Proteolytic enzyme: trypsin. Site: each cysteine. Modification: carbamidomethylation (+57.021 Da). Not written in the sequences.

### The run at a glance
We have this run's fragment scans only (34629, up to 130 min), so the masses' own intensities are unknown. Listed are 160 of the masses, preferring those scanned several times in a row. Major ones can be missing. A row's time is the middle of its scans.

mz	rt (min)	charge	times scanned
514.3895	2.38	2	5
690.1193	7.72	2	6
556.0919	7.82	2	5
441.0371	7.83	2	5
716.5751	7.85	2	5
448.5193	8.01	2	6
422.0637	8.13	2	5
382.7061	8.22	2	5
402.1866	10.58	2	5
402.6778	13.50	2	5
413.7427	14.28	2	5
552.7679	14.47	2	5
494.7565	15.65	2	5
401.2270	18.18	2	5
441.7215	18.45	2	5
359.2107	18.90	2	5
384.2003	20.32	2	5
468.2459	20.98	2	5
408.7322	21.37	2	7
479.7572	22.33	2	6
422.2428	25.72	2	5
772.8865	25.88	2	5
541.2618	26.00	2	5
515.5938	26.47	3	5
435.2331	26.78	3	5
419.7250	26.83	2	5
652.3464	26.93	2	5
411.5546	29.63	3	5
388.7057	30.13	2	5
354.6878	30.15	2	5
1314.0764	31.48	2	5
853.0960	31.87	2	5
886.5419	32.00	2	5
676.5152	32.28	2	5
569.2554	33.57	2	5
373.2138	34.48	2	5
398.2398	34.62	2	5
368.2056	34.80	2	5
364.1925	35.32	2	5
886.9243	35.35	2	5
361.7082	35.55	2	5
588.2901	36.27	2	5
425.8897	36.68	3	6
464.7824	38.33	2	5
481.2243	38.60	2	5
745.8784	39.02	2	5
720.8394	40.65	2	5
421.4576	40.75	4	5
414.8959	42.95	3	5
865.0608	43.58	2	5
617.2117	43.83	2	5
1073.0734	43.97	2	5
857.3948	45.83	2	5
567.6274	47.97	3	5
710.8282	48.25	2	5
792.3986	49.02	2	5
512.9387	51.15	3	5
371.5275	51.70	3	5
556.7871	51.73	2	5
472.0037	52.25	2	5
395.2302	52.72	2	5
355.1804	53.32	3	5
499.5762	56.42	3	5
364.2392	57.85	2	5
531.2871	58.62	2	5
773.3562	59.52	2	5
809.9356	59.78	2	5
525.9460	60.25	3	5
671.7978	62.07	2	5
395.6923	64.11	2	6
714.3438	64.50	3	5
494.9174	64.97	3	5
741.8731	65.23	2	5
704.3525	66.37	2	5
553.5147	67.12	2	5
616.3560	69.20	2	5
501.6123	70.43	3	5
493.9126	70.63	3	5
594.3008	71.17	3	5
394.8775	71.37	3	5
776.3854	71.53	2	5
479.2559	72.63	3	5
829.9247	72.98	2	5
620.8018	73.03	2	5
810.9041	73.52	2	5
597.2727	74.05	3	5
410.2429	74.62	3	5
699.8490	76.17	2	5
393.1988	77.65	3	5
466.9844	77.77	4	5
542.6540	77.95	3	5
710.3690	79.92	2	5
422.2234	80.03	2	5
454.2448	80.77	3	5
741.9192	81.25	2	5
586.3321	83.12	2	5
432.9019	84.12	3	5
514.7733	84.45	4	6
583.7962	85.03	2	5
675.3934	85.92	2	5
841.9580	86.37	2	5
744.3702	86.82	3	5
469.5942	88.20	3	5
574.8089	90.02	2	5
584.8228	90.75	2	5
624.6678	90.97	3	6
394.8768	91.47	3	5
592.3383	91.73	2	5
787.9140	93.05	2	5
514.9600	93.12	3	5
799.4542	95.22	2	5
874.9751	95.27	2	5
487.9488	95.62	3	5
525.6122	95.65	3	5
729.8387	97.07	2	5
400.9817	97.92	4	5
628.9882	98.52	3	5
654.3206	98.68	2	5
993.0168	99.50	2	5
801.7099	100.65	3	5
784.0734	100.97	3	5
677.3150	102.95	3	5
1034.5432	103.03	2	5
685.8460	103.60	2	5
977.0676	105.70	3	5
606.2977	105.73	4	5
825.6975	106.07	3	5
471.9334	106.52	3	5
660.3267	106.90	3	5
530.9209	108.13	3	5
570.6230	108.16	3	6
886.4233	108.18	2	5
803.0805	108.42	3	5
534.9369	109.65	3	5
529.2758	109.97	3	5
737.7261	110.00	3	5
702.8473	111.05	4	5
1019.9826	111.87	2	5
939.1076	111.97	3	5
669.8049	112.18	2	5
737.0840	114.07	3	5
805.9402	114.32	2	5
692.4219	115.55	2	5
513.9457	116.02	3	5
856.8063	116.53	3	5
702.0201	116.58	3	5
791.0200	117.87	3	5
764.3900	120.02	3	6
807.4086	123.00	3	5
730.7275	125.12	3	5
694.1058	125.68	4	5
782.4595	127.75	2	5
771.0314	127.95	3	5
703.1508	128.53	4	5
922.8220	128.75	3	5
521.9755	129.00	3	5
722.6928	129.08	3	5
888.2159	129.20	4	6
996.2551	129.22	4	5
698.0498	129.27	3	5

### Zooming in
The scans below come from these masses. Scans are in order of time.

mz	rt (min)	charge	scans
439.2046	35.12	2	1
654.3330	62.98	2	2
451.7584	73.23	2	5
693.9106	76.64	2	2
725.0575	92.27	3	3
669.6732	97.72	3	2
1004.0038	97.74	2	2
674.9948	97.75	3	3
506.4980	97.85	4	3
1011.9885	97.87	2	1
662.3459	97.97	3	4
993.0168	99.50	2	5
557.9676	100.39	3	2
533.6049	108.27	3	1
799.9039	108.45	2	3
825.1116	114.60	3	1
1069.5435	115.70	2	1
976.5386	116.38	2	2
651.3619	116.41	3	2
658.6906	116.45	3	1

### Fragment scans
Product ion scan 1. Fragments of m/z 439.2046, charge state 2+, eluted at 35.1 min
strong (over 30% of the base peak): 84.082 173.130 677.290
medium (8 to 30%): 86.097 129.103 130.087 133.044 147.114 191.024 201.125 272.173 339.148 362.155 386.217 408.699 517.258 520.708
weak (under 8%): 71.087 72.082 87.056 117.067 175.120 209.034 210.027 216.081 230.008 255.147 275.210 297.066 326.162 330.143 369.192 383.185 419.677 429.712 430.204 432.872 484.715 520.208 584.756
Possible identities:
1. SLCMNPR | 0.99
Interpreted peaks:
173.13 → a2
677.29 → y5
517.26 → y4
133.04 → imm C(cam)
86.10 → imm L/I
201.13 → b2
272.17 → y2
386.22 → y3
339.15 → y5^2+
255.15 → y2-17
430.20 → parent-18^2+
175.12 → y1
87.06 → imm N
369.19 → y3-17

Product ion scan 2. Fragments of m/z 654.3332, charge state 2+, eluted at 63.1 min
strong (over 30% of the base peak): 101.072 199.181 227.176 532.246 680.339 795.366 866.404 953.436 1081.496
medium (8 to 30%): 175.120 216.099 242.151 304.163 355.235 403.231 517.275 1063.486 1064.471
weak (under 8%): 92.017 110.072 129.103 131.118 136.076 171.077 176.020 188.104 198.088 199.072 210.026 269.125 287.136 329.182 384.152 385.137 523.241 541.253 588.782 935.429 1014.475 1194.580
Possible identities:
1. LLQSADYNVER | 0.99
Interpreted peaks:
953.44 → y8
199.18 → a2
532.25 → y9-18^2+
101.07 → imm Q
1081.50 → y9
680.34 → y5
866.40 → y7
795.37 → y6
227.18 → b2
1064.47 → y9-17
175.12 → y1
517.28 → y4
242.15 → internal LQ
304.16 → y2
1063.49 → y9-18
216.10 → internal QS
355.24 → b3
403.23 → y3
198.09 → internal QS-18
136.08 → imm Y
1194.58 → y10
541.25 → y9^2+
188.10 → internal QS-28
935.43 → y8-18
287.14 → y2-17
329.18 → internal LQS

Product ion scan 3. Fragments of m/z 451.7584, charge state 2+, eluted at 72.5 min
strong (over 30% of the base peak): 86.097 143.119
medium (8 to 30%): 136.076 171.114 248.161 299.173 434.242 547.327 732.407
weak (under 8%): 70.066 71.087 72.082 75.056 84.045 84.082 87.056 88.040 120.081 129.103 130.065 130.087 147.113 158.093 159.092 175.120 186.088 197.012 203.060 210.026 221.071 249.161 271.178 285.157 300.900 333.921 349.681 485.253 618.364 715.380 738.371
Possible identities:
1. GINALWTK | 0.99
Interpreted peaks:
143.12 → a2
86.10 → imm L/I
732.41 → y6
171.11 → b2
434.24 → y3
299.17 → internal INA
248.16 → y2
547.33 → y4
618.36 → y5
87.06 → imm N
129.10 → y1-18
147.11 → y1
186.09 → internal NA
715.38 → y6-17
159.09 → imm W
285.16 → b3
84.08 → imm K-17
158.09 → internal NA-28
485.25 → internal NALW
130.09 → y1-17

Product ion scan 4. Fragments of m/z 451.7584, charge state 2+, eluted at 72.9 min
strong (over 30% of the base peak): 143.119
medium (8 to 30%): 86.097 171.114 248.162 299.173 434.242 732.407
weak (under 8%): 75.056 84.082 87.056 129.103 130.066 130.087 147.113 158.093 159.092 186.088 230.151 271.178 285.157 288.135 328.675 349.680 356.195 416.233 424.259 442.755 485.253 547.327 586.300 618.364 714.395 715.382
Same precursor as scan 3 and at about the same time. Recurring here: scan 3's b2, b3, y1, y2, y3, y4, y5 and y6.
Possible identities:
1. GINALWTK | 0.99
Interpreted peaks:
143.12 → a2
732.41 → y6
86.10 → imm L/I
171.11 → b2
434.24 → y3
299.17 → internal INA
248.16 → y2
618.36 → y5
87.06 → imm N
547.33 → y4
147.11 → y1
186.09 → internal NA
715.38 → y6-17
159.09 → imm W
285.16 → b3
158.09 → internal NA-28
129.10 → y1-18
485.25 → internal NALW
442.76 → parent-18^2+
230.15 → y2-18
130.09 → y1-17
356.20 → b4
84.08 → imm K-17
288.14 → internal WT
714.40 → y6-18
416.23 → y3-18

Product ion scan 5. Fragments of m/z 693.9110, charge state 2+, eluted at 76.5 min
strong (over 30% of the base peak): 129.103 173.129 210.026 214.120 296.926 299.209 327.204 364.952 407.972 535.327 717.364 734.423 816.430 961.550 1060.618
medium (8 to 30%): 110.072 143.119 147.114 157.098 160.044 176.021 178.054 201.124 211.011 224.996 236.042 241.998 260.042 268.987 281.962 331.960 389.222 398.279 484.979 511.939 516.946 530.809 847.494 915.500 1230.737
Possible identities:
1. GVGLVNIAQPYKK | 0.99
Interpreted peaks:
961.55 → y8
535.33 → y4
129.10 → a2
214.12 → b3
1060.62 → y9
734.42 → y6
299.21 → a4
327.20 → b4
389.22 → internal PYK
147.11 → y1
1230.74 → y11
157.10 → b2
530.81 → y9^2+

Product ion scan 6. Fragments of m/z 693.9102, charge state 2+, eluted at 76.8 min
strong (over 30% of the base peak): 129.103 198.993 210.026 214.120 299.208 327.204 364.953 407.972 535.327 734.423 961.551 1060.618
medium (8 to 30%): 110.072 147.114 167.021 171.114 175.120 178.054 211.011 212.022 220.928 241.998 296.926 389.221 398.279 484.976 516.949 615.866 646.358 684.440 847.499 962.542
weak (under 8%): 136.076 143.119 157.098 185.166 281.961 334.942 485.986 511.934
Same precursor as scan 5 and at about the same time. The peaks in common include that scan's b2, b3, b4, y1, y4, y6, y8 and y9.
Possible identities:
1. GVGLVNIAQPYKK | 0.99
Interpreted peaks:
961.55 → y8
129.10 → a2
1060.62 → y9
535.33 → y4
214.12 → b3
299.21 → a4
734.42 → y6
327.20 → b4
147.11 → y1
615.87 → y11^2+
389.22 → internal PYK
646.36 → y5-17
171.11 → internal GL
143.12 → internal GL-28
157.10 → b2
136.08 → imm Y

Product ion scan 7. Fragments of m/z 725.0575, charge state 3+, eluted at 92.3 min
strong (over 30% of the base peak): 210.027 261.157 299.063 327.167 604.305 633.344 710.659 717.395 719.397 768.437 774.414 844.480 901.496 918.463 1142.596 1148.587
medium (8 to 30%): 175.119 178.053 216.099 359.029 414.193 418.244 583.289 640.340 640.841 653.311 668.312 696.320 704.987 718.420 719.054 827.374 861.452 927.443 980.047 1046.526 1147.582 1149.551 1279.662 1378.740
Possible identities:
1. QSGVNPIVVHGGGPQIGAMLNK | 0.90
Interpreted peaks:
1142.60 → y12
844.48 → y17^2+
719.40 → parent-17^3+
261.16 → y2
633.34 → y6
901.50 → y18^2+
719.05 → parent-18^3+
1279.66 → y13
640.84 → y13^2+ isotope
216.10 → b2
640.34 → y13^2+
583.29 → b6
1378.74 → y14

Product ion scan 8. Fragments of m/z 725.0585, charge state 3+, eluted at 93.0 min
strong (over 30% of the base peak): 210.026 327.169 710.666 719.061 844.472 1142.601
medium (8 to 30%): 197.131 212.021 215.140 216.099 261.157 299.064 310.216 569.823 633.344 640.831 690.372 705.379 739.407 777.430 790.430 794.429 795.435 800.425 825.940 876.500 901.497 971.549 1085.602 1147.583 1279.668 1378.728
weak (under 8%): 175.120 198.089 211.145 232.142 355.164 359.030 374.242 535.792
The same precursor as scan 7. Shared peaks include that scan's b2, y2, y6, y12, y13, y14, y17^2+ and y18^2+.
Possible identities:
1. QSGVNPIVVHGGGPQIGAMLNK | 0.99
Interpreted peaks:
844.47 → y17^2+
719.06 → parent-18^3+
1142.60 → y12
795.44 → b8
901.50 → y18^2+
633.34 → y6
1279.67 → y13
739.41 → y15^2+
705.38 → b15-18^2+
261.16 → y2
216.10 → b2
876.50 → b9-18
777.43 → b8-18
790.43 → b17-18^2+
971.55 → y9
825.94 → b18-18^2+
1378.73 → y14
310.22 → internal PIV
535.79 → b11-18^2+
211.15 → internal PI
355.16 → b4-17
374.24 → y3
198.09 → b2-18

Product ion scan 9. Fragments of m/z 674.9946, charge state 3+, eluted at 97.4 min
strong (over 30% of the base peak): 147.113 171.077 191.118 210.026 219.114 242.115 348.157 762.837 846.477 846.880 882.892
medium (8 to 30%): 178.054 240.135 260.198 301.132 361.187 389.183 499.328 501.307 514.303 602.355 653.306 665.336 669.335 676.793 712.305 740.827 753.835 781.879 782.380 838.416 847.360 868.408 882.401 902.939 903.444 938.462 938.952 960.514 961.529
Possible identities:
1. FAELGTVPSPEADATPAALK + a calcium ion in place of two protons (+37.947 Da) (site open) | 0.40
Interpreted peaks:
219.11 → b2
147.11 → y1
191.12 → a2
348.16 → b3
782.38 → y16^2+ isotope
781.88 → y16^2+
653.31 → y13^2+
260.20 → y2
938.46 → y19^2+
838.42 → y17^2+
903.44 → y18^2+ isotope
499.33 → y5
240.14 → internal PAA
902.94 → y18^2+

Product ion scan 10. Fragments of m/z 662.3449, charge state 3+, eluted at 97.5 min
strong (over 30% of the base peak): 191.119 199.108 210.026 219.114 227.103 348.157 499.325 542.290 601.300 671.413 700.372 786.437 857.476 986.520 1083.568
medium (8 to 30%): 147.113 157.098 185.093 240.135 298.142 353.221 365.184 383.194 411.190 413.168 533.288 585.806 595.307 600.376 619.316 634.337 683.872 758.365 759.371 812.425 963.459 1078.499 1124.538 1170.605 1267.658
Possible identities:
1. FAELGTVPSPEADATPAALK | 0.99
Interpreted peaks:
542.29 → y11^2+
857.48 → y9
499.33 → y5
219.11 → b2
786.44 → y8
227.10 → internal PE
348.16 → b3
1083.57 → y11
191.12 → a2
986.52 → y10
199.11 → internal TP
700.37 → b7-18
671.41 → y7
601.30 → b6-18
185.09 → internal PS
600.38 → y6
157.10 → internal PS-28
413.17 → internal PEAD
298.14 → internal PEA
1170.61 → y12
411.19 → internal PSPE
240.14 → internal PAA
1267.66 → y13
353.22 → internal PAAL
634.34 → y13^2+
533.29 → y11-18^2+
147.11 → y1
619.32 → b6
683.87 → y14^2+
585.81 → y12^2+

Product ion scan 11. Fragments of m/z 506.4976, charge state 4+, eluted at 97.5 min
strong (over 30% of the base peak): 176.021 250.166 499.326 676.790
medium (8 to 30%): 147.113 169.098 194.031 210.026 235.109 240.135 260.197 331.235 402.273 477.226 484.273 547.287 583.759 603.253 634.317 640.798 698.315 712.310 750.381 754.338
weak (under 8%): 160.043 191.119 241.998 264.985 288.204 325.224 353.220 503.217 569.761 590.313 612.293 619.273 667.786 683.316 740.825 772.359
Possible identities:
1. FAELGTVPSPEADATPAALK + a calcium ion in place of two protons (+37.947 Da) (site open) | 0.40
Interpreted peaks:
499.33 → y5
250.17 → y5^2+
240.14 → internal PAA
402.27 → y4
147.11 → y1
331.24 → y3
260.20 → y2
353.22 → internal PAAL
191.12 → a2

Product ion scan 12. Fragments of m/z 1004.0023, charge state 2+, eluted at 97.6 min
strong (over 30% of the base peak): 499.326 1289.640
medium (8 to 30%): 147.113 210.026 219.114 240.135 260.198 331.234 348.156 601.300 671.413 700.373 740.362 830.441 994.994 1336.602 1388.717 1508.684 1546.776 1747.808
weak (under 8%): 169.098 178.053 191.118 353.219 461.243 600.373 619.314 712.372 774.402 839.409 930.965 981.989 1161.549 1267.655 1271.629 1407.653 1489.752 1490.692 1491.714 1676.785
Against scan 10, the neutral mass is about 21.98 Da heavier. Shared peaks include that scan's b2, b3, b6, y1, y5, y6 and y7. Moved by the same mass: that scan's y13 to 1289.64.
Possible identities:
1. FAELGTVPSPEADATPAALK and a sodium ion in place of a proton (+21.982 Da), position not fixed by the fragments | 0.90
Interpreted peaks:
1289.64 → y13
499.33 → y5
348.16 → b3
1508.68 → b15
240.14 → internal PAA
219.11 → b2
700.37 → b7-18
260.20 → y2
601.30 → b6-18
1336.60 → b13
994.99 → parent-18^2+
147.11 → y1
1546.78 → y16
331.23 → y3
830.44 → y17^2+
1747.81 → b18
1388.72 → y14
671.41 → y7
619.31 → b6
461.24 → b4
1489.75 → y15
353.22 → internal PAAL
1271.63 → y13-18
1407.65 → b14
191.12 → a2
1490.69 → b15-18
1676.79 → b17
169.10 → internal PA
600.37 → y6

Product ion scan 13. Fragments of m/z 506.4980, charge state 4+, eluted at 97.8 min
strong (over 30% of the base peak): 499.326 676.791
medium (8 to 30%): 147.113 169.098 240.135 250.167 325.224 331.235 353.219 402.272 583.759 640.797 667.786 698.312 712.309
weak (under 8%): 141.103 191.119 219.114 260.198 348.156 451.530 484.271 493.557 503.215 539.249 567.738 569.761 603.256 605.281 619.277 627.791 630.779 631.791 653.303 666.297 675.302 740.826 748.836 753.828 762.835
Possible identities:
1. FAELGTVPSPEADATPAALK and a calcium ion in place of two protons (+37.947 Da), position not fixed by the fragments | 0.40
Interpreted peaks:
499.33 → y5
250.17 → y5^2+
240.14 → internal PAA
402.27 → y4
331.24 → y3
147.11 → y1
353.22 → internal PAAL
260.20 → y2
191.12 → a2
219.11 → b2
653.30 → y13^2+
348.16 → b3

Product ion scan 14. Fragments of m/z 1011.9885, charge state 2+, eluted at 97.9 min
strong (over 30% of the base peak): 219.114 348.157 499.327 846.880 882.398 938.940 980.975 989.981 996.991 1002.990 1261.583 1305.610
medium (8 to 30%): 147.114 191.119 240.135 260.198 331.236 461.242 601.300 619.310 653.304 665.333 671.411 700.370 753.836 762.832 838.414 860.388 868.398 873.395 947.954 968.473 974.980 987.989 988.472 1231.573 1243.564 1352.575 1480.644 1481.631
Relative to scan 10, the neutral mass is about 37.95 Da heavier. Recurring here: that scan's b2, b3, b6, y1, y5 and y7. Moved by the same mass, divided by the ion's charge: scan 10's y13 to 1305.61, y13^2+ to 653.30.
Possible identities:
1. FAELGTVPSPEADATPAALK and a calcium ion in place of two protons (+37.947 Da), position not fixed by the fragments | 0.90
Interpreted peaks:
1002.99 → parent-18^2+
499.33 → y5
1305.61 → y13
348.16 → b3
219.11 → b2
838.41 → y17^2+
601.30 → b6-18
240.14 → internal PAA
331.24 → y3
260.20 → y2
700.37 → b7-18
671.41 → y7
147.11 → y1
1352.58 → b13
653.30 → y13^2+
619.31 → b6
191.12 → a2
461.24 → b4

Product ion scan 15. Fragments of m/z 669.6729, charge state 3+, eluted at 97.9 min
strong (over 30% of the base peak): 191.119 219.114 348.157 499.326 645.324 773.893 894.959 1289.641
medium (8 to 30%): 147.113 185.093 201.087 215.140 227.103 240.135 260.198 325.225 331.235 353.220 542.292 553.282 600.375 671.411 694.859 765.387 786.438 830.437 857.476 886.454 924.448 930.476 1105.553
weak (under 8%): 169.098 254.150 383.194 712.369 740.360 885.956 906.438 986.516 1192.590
Same neutral mass as scan 12, at another charge and at about the same time. The peaks in common include scan 12's y1, y2, y3, y5, y6, y7, y13 and y17^2+.
Possible identities:
1. FAELGTVPSPEADATPAALK, carrying a sodium ion in place of a proton (+21.982 Da) at an undetermined site | 0.90
Interpreted peaks:
219.11 → b2
191.12 → a2
645.32 → y13^2+
773.89 → y16^2+
348.16 → b3
1289.64 → y13
499.33 → y5
894.96 → y18^2+
830.44 → y17^2+
857.48 → y9
553.28 → y11^2+
147.11 → y1
260.20 → y2
240.14 → internal PAA
786.44 → y8
671.41 → y7
930.48 → y19^2+
1105.55 → y11
694.86 → y14^2+
600.38 → y6
331.24 → y3
353.22 → internal PAAL
886.45 → y18-18^2+ isotope
765.39 → y16-17^2+
185.09 → internal PS
201.09 → internal AE
885.96 → y18-18^2+
1192.59 → y12
169.10 → internal PA

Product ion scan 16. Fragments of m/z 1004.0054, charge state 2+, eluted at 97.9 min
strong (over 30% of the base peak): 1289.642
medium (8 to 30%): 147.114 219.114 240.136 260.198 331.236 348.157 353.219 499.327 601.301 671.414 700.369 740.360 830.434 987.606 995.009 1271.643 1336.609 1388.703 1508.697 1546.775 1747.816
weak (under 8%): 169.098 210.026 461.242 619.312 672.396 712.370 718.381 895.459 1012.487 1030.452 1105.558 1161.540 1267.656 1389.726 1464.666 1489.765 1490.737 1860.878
The same neutral mass as scan 15, in a different charge state and at about the same time. The peaks in common include scan 15's y1, y2, y3, y5, y7, y11, y13 and y17^2+.
Possible identities:
1. FAELGTVPSPEADATPAALK + a sodium ion in place of a proton (+21.982 Da) (site open) | 0.90
Interpreted peaks:
1289.64 → y13
499.33 → y5
348.16 → b3
1508.70 → b15
219.11 → b2
700.37 → b7-18
260.20 → y2
601.30 → b6-18
1336.61 → b13
830.43 → y17^2+
331.24 → y3
240.14 → internal PAA
1546.78 → y16
995.01 → parent-18^2+
147.11 → y1
1747.82 → b18
1388.70 → y14
353.22 → internal PAAL
671.41 → y7
461.24 → b4
619.31 → b6
1489.77 → y15
169.10 → internal PA
1105.56 → y11
718.38 → b7

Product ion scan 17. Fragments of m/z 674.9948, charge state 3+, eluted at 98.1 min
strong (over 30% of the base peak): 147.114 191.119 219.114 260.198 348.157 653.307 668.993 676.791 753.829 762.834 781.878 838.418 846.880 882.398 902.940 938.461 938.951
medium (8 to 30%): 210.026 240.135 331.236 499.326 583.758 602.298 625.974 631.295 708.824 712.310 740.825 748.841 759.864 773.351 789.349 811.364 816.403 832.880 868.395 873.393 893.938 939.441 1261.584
Possible identities:
1. FAELGTVPSPEADATPAALK + a calcium ion in place of two protons (+37.947 Da) (site open) | 0.40
Interpreted peaks:
219.11 → b2
191.12 → a2
147.11 → y1
781.88 → y16^2+
348.16 → b3
838.42 → y17^2+
902.94 → y18^2+
653.31 → y13^2+
260.20 → y2
938.46 → y19^2+
668.99 → parent-18^3+
499.33 → y5
240.14 → internal PAA
893.94 → y18-18^2+
331.24 → y3
625.97 → y19^3+
602.30 → y18^3+

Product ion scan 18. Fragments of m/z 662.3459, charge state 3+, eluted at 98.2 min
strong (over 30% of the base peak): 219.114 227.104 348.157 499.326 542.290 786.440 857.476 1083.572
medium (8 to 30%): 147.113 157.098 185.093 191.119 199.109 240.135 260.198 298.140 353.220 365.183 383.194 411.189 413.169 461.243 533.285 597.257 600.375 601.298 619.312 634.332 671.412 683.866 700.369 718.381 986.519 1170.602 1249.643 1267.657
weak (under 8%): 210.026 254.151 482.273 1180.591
The same precursor as scan 10. Shared peaks include that scan's y9, y10, y11, y11^2+, y12, y13, y13^2+ and y14^2+.
Possible identities:
1. FAELGTVPSPEADATPAALK | 0.99
Interpreted peaks:
542.29 → y11^2+
857.48 → y9
499.33 → y5
786.44 → y8
227.10 → internal PE
1083.57 → y11
219.11 → b2
348.16 → b3
700.37 → b7-18
671.41 → y7
986.52 → y10
191.12 → a2
600.38 → y6
601.30 → b6-18
199.11 → internal TP
185.09 → internal PS
1267.66 → y13
413.17 → internal PEAD
533.29 → y11-18^2+
298.14 → internal PEA
634.33 → y13^2+
240.14 → internal PAA
157.10 → internal PS-28
411.19 → internal PSPE
1170.60 → y12
353.22 → internal PAAL
718.38 → b7
147.11 → y1
597.26 → internal PSPEAD
1249.64 → y13-18
260.20 → y2
619.31 → b6
683.87 → y14^2+
461.24 → b4

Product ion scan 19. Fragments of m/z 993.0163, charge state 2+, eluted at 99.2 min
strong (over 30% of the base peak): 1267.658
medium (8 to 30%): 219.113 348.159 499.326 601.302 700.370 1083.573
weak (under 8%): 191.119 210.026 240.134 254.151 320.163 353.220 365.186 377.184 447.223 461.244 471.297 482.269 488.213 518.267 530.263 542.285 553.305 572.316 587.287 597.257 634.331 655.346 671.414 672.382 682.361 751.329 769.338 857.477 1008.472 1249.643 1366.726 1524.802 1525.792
Same neutral mass as scan 18, at another charge. Shared peaks include that scan's b4, y5, y7, y9, y11, y11^2+, y13 and y13^2+.
Possible identities:
1. FAELGTVPSPEADATPAALK | 0.99
Interpreted peaks:
1267.66 → y13
499.33 → y5
601.30 → b6-18
1083.57 → y11
348.16 → b3
700.37 → b7-18
219.11 → b2
1366.73 → y14
1249.64 → y13-18
671.41 → y7
353.22 → internal PAAL
634.33 → y13^2+
1524.80 → y16
461.24 → b4
191.12 → a2
857.48 → y9
240.13 → internal PAA
597.26 → internal PSPEAD
320.16 → a3
518.27 → b5
542.29 → y11^2+

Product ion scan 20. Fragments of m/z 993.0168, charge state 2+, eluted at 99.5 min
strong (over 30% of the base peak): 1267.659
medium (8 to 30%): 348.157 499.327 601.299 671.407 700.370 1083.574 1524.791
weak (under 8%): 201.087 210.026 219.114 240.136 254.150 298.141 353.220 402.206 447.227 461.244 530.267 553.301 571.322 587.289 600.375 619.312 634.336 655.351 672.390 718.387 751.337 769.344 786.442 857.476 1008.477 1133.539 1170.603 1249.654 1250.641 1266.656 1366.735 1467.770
The same precursor as scan 19 and at about the same time. Recurring here: that scan's y5, y7, y9, y11, y13, y13^2+, y14 and y16.
Possible identities:
1. FAELGTVPSPEADATPAALK | 0.99
Interpreted peaks:
1267.66 → y13
499.33 → y5
700.37 → b7-18
1083.57 → y11
348.16 → b3
601.30 → b6-18
671.41 → y7
1524.79 → y16
1366.74 → y14
219.11 → b2
600.38 → y6
1249.65 → y13-18
619.31 → b6
353.22 → internal PAAL
1170.60 → y12
461.24 → b4
786.44 → y8
857.48 → y9
1250.64 → y13-17
718.39 → b7
240.14 → internal PAA
1467.77 → y15
634.34 → y13^2+
201.09 → internal AE
298.14 → internal PEA

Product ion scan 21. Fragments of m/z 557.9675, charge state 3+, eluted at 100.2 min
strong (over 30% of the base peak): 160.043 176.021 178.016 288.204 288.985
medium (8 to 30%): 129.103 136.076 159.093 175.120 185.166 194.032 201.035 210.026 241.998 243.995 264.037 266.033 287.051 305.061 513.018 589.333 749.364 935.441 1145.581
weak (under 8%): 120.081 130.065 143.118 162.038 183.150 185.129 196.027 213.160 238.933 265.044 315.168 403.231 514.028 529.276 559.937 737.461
Possible identities:
1. VIDKAPIWCSVDLR | 0.99
Interpreted peaks:
288.20 → y2
159.09 → imm W
185.17 → a2
589.33 → y5
749.36 → y6
175.12 → y1
1145.58 → y9
935.44 → y7
737.46 → b7
213.16 → b2
315.17 → internal DKA
403.23 → y3

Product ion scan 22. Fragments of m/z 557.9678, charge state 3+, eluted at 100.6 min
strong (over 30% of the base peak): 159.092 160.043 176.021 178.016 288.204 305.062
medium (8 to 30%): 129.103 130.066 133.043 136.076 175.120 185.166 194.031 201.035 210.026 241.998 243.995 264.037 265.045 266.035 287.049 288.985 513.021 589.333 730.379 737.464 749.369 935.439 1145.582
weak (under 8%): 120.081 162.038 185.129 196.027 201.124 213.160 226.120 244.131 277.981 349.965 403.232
The same precursor as scan 21 and at about the same time. Recurring here: scan 21's b7, y1, y2, y3, y5, y6, y7 and y9.
Possible identities:
1. VIDKAPIWCSVDLR | 0.99
Interpreted peaks:
288.20 → y2
159.09 → imm W
185.17 → a2
589.33 → y5
749.37 → y6
1145.58 → y9
175.12 → y1
935.44 → y7
737.46 → b7
133.04 → imm C(cam)
730.38 → y12^2+
403.23 → y3
213.16 → b2

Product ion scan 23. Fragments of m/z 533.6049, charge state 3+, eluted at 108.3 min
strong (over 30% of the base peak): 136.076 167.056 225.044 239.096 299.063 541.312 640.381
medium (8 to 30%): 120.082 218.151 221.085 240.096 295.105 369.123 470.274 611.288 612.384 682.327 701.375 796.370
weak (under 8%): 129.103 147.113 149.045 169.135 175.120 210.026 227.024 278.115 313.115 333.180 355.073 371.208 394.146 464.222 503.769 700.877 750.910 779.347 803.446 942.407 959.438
Possible identities:
1. RVDVAVYNAFMDAK | 0.99
Interpreted peaks:
136.08 → imm Y
541.31 → b5
640.38 → b6
218.15 → y2
796.37 → y7
612.38 → a6
470.27 → b4
611.29 → y5
682.33 → y6
120.08 → imm F
464.22 → y4
129.10 → y1-18
803.45 → b7
147.11 → y1
959.44 → y8
942.41 → y8-17
371.21 → b3
333.18 → y3
394.15 → internal FMD
779.35 → y7-17

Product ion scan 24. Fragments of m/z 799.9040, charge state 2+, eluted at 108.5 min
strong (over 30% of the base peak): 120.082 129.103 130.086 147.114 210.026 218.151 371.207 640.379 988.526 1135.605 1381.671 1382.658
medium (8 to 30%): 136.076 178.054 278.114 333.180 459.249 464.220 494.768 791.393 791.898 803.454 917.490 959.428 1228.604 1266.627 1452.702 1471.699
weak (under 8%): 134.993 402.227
The same neutral mass as scan 23, in a different charge state and at about the same time. The peaks in common include scan 23's b3, b6, b7, y1, y2, y3, y4 and y8.
Possible identities:
1. RVDVAVYNAFMDAK | 0.99
Interpreted peaks:
218.15 → y2
1381.67 → b12
988.53 → b9
129.10 → y1-18
120.08 → imm F
147.11 → y1
640.38 → b6
371.21 → b3
130.09 → y1-17
1135.61 → b10
791.90 → parent-17^2+ isotope
333.18 → y3
791.39 → parent-17^2+
494.77 → b9^2+
803.45 → b7
917.49 → b8
1228.60 → y11
464.22 → y4
459.25 → b8^2+
1452.70 → b13
278.11 → internal YN
959.43 → y8
1266.63 → b11
136.08 → imm Y
402.23 → b7^2+

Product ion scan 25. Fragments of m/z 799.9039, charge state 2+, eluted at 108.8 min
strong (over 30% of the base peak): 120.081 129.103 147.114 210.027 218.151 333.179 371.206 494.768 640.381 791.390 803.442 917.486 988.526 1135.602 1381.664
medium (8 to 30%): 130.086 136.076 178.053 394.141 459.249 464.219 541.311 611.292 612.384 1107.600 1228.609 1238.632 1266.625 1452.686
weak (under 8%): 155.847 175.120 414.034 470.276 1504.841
Same precursor as scan 24 and at about the same time. Shared peaks include scan 24's b11, b12, b13, y1, y2, y3, y4 and y11.
Possible identities:
1. RVDVAVYNAFMDAK | 0.99
Interpreted peaks:
218.15 → y2
1381.66 → b12
120.08 → imm F
640.38 → b6
988.53 → b9
147.11 → y1
129.10 → y1-18
494.77 → b9^2+
333.18 → y3
791.39 → parent-17^2+
371.21 → b3
1135.60 → b10
917.49 → b8
803.44 → b7
1452.69 → b13
459.25 → b8^2+
1266.63 → b11
464.22 → y4
611.29 → y5
1107.60 → a10
130.09 → y1-17
1228.61 → y11
136.08 → imm Y
612.38 → a6
541.31 → b5
470.28 → b4

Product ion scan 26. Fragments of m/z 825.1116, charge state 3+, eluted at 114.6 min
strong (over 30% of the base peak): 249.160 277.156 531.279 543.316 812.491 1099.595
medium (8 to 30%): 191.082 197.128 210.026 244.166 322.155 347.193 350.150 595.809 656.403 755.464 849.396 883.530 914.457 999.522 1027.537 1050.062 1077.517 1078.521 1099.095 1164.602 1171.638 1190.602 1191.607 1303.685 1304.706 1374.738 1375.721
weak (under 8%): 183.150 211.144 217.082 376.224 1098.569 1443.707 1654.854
Possible identities:
1. YIVTDDDRVILASEAGVLPVAEK | 0.99
Interpreted peaks:
249.16 → a2
1099.60 → y11
543.32 → y5
277.16 → b2
812.49 → y8
883.53 → y9
656.40 → y6
1191.61 → b10 isotope
1374.74 → b12
1099.10 → y21^2+
347.19 → y3
1190.60 → b10
1078.52 → b9 isotope
595.81 → b10^2+
755.46 → y7
1077.52 → b9
1303.69 → b11
197.13 → internal PV
183.15 → internal LP-28
211.14 → internal LP
376.22 → b3
217.08 → internal TD

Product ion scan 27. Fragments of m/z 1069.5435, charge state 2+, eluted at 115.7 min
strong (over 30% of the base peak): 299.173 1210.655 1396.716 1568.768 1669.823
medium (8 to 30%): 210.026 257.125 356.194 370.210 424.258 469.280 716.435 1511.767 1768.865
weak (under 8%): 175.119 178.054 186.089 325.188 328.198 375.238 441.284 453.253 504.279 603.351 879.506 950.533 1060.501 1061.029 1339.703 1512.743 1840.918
Possible identities:
1. IGQAVTGDGEPYAYLVESIR | 0.99
Interpreted peaks:
1210.66 → y10
1669.82 → y15
1568.77 → y14
299.17 → b3
1396.72 → y12
370.21 → b4
1768.87 → y16
257.13 → internal GQA
356.19 → internal GQAV
469.28 → b5
1511.77 → y13
716.44 → y6
441.28 → a5
950.53 → y8
175.12 → y1
1061.03 → parent-17^2+
504.28 → y4
375.24 → y3
186.09 → internal GQ
603.35 → y5
1339.70 → y11
879.51 → y7

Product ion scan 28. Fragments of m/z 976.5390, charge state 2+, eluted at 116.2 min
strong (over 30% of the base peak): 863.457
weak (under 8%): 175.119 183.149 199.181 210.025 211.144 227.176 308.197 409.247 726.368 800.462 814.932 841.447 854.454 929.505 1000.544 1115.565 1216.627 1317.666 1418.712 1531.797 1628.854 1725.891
Possible identities:
1. LLPPLTTTDAEIQEALAR | 0.99
Interpreted peaks:
863.46 → y16^2+
1628.85 → y15
1317.67 → y12
1418.71 → y13
814.93 → y15^2+
854.45 → y16-18^2+
1000.54 → y9
308.20 → internal LPP
1216.63 → y11
199.18 → a2
1725.89 → y16
227.18 → b2
1115.57 → y10
409.25 → internal PPLT
175.12 → y1
1531.80 → y14
183.15 → internal LP-28
929.51 → y8
800.46 → y7
211.14 → internal LP

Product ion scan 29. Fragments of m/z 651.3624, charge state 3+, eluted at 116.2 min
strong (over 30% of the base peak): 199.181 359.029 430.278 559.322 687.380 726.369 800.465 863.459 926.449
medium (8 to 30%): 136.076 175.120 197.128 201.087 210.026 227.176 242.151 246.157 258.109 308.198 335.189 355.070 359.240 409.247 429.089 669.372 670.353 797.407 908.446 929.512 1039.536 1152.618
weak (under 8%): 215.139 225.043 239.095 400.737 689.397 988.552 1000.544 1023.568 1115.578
Same neutral mass as scan 28, at another charge and at about the same time. The peaks in common include scan 28's b2, y1, y7, y8, y9, y10 and y16^2+.
Possible identities:
1. LLPPLTTTDAEIQEALAR | 0.99
Interpreted peaks:
687.38 → y6
559.32 → y5
430.28 → y4
800.47 → y7
199.18 → a2
863.46 → y16^2+
670.35 → y6-17
175.12 → y1
246.16 → y2
359.24 → y3
227.18 → b2
335.19 → y6-18^2+
1152.62 → b11
242.15 → internal IQ
929.51 → y8
308.20 → internal LPP
258.11 → internal QE
409.25 → internal PPLT
201.09 → internal AE
197.13 → internal LT-18
669.37 → y6-18
1000.54 → y9
1115.58 → y10
1023.57 → b10
215.14 → internal LT
400.74 → y7^2+

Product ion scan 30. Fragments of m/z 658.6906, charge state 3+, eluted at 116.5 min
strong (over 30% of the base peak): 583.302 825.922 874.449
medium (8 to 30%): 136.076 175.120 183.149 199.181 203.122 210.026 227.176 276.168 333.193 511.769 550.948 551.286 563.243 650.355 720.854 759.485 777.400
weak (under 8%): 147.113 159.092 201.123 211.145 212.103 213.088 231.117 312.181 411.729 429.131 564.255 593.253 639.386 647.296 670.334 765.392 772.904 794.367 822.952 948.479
Possible identities:
1. LLPPLTTTDAEIQEALAR and a sodium ion in place of a proton (+21.982 Da), position not fixed by the fragments | 0.40
Interpreted peaks:
583.30 → y16^3+
825.92 → y15^2+
874.45 → y16^2+
199.18 → a2
175.12 → y1
551.29 → y15^3+ isotope
720.85 → y13^2+
777.40 → y14^2+
550.95 → y15^3+
511.77 → y9^2+
227.18 → b2
411.73 → y7^2+
670.33 → y12^2+

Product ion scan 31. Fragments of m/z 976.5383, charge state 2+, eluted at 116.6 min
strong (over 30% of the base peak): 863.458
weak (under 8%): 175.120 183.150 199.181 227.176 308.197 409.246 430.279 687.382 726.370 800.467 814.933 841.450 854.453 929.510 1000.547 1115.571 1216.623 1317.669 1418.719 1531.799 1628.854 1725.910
The same precursor as scan 28 and at about the same time. The peaks in common include scan 28's y11, y12, y13, y14, y15, y15^2+, y16 and y16^2+.
Possible identities:
1. LLPPLTTTDAEIQEALAR | 0.99
Interpreted peaks:
863.46 → y16^2+
1628.85 → y15
1418.72 → y13
854.45 → y16-18^2+
1000.55 → y9
1317.67 → y12
814.93 → y15^2+
308.20 → internal LPP
1216.62 → y11
199.18 → a2
227.18 → b2
1115.57 → y10
409.25 → internal PPLT
1725.91 → y16
800.47 → y7
1531.80 → y14
430.28 → y4
929.51 → y8
175.12 → y1
687.38 → y6

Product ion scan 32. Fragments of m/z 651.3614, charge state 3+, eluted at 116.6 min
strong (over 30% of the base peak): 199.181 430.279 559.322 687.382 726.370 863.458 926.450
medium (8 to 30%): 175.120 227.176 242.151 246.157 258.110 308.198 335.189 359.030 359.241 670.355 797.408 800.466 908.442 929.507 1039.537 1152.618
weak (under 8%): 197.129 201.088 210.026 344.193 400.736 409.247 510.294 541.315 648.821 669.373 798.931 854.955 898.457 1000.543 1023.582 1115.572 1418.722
The same neutral mass as scan 31, at another charge and at about the same time. The peaks in common include scan 31's y4, y6, y7, y8, y9, y10, y13 and y16^2+.
Possible identities:
1. LLPPLTTTDAEIQEALAR | 0.99
Interpreted peaks:
687.38 → y6
559.32 → y5
430.28 → y4
863.46 → y16^2+
199.18 → a2
800.47 → y7
670.36 → y6-17
246.16 → y2
227.18 → b2
359.24 → y3
175.12 → y1
335.19 → y6-18^2+
308.20 → internal LPP
1152.62 → b11
929.51 → y8
242.15 → internal IQ
258.11 → internal QE
409.25 → internal PPLT
201.09 → internal AE
1000.54 → y9
669.37 → y6-18
510.29 → internal PPLTT
344.19 → y6^2+
541.32 → y5-18
1023.58 → b10
1418.72 → y13
400.74 → y7^2+
1115.57 → y10

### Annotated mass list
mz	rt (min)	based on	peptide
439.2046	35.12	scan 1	SLCMNPR
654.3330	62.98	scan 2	LLQSADYNVER
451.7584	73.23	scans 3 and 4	GINALWTK
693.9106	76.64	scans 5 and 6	GVGLVNIAQPYKK
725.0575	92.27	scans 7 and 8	QSGVNPIVVHGGGPQIGAMLNK
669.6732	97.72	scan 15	FAELGTVPSPEADATPAALK + a sodium ion in place of a proton (+21.982 Da) (site open)
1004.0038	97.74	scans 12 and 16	FAELGTVPSPEADATPAALK + a sodium ion in place of a proton (+21.982 Da) (site open)
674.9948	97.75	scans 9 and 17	FAELGTVPSPEADATPAALK, carrying a calcium ion in place of two protons (+37.947 Da) at an undetermined site (only a guess)
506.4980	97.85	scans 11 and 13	FAELGTVPSPEADATPAALK + a calcium ion in place of two protons (+37.947 Da) (site open) (only a guess)
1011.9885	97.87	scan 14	FAELGTVPSPEADATPAALK, carrying a calcium ion in place of two protons (+37.947 Da) at an undetermined site
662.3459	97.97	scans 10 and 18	FAELGTVPSPEADATPAALK
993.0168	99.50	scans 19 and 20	FAELGTVPSPEADATPAALK
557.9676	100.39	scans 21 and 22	VIDKAPIWCSVDLR
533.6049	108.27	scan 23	RVDVAVYNAFMDAK
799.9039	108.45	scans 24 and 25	RVDVAVYNAFMDAK
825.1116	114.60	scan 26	YIVTDDDRVILASEAGVLPVAEK
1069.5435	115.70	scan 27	IGQAVTGDGEPYAYLVESIR
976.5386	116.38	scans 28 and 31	LLPPLTTTDAEIQEALAR
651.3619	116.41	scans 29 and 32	LLPPLTTTDAEIQEALAR
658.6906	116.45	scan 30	LLPPLTTTDAEIQEALAR + a sodium ion in place of a proton (+21.982 Da) (site open) (only a guess)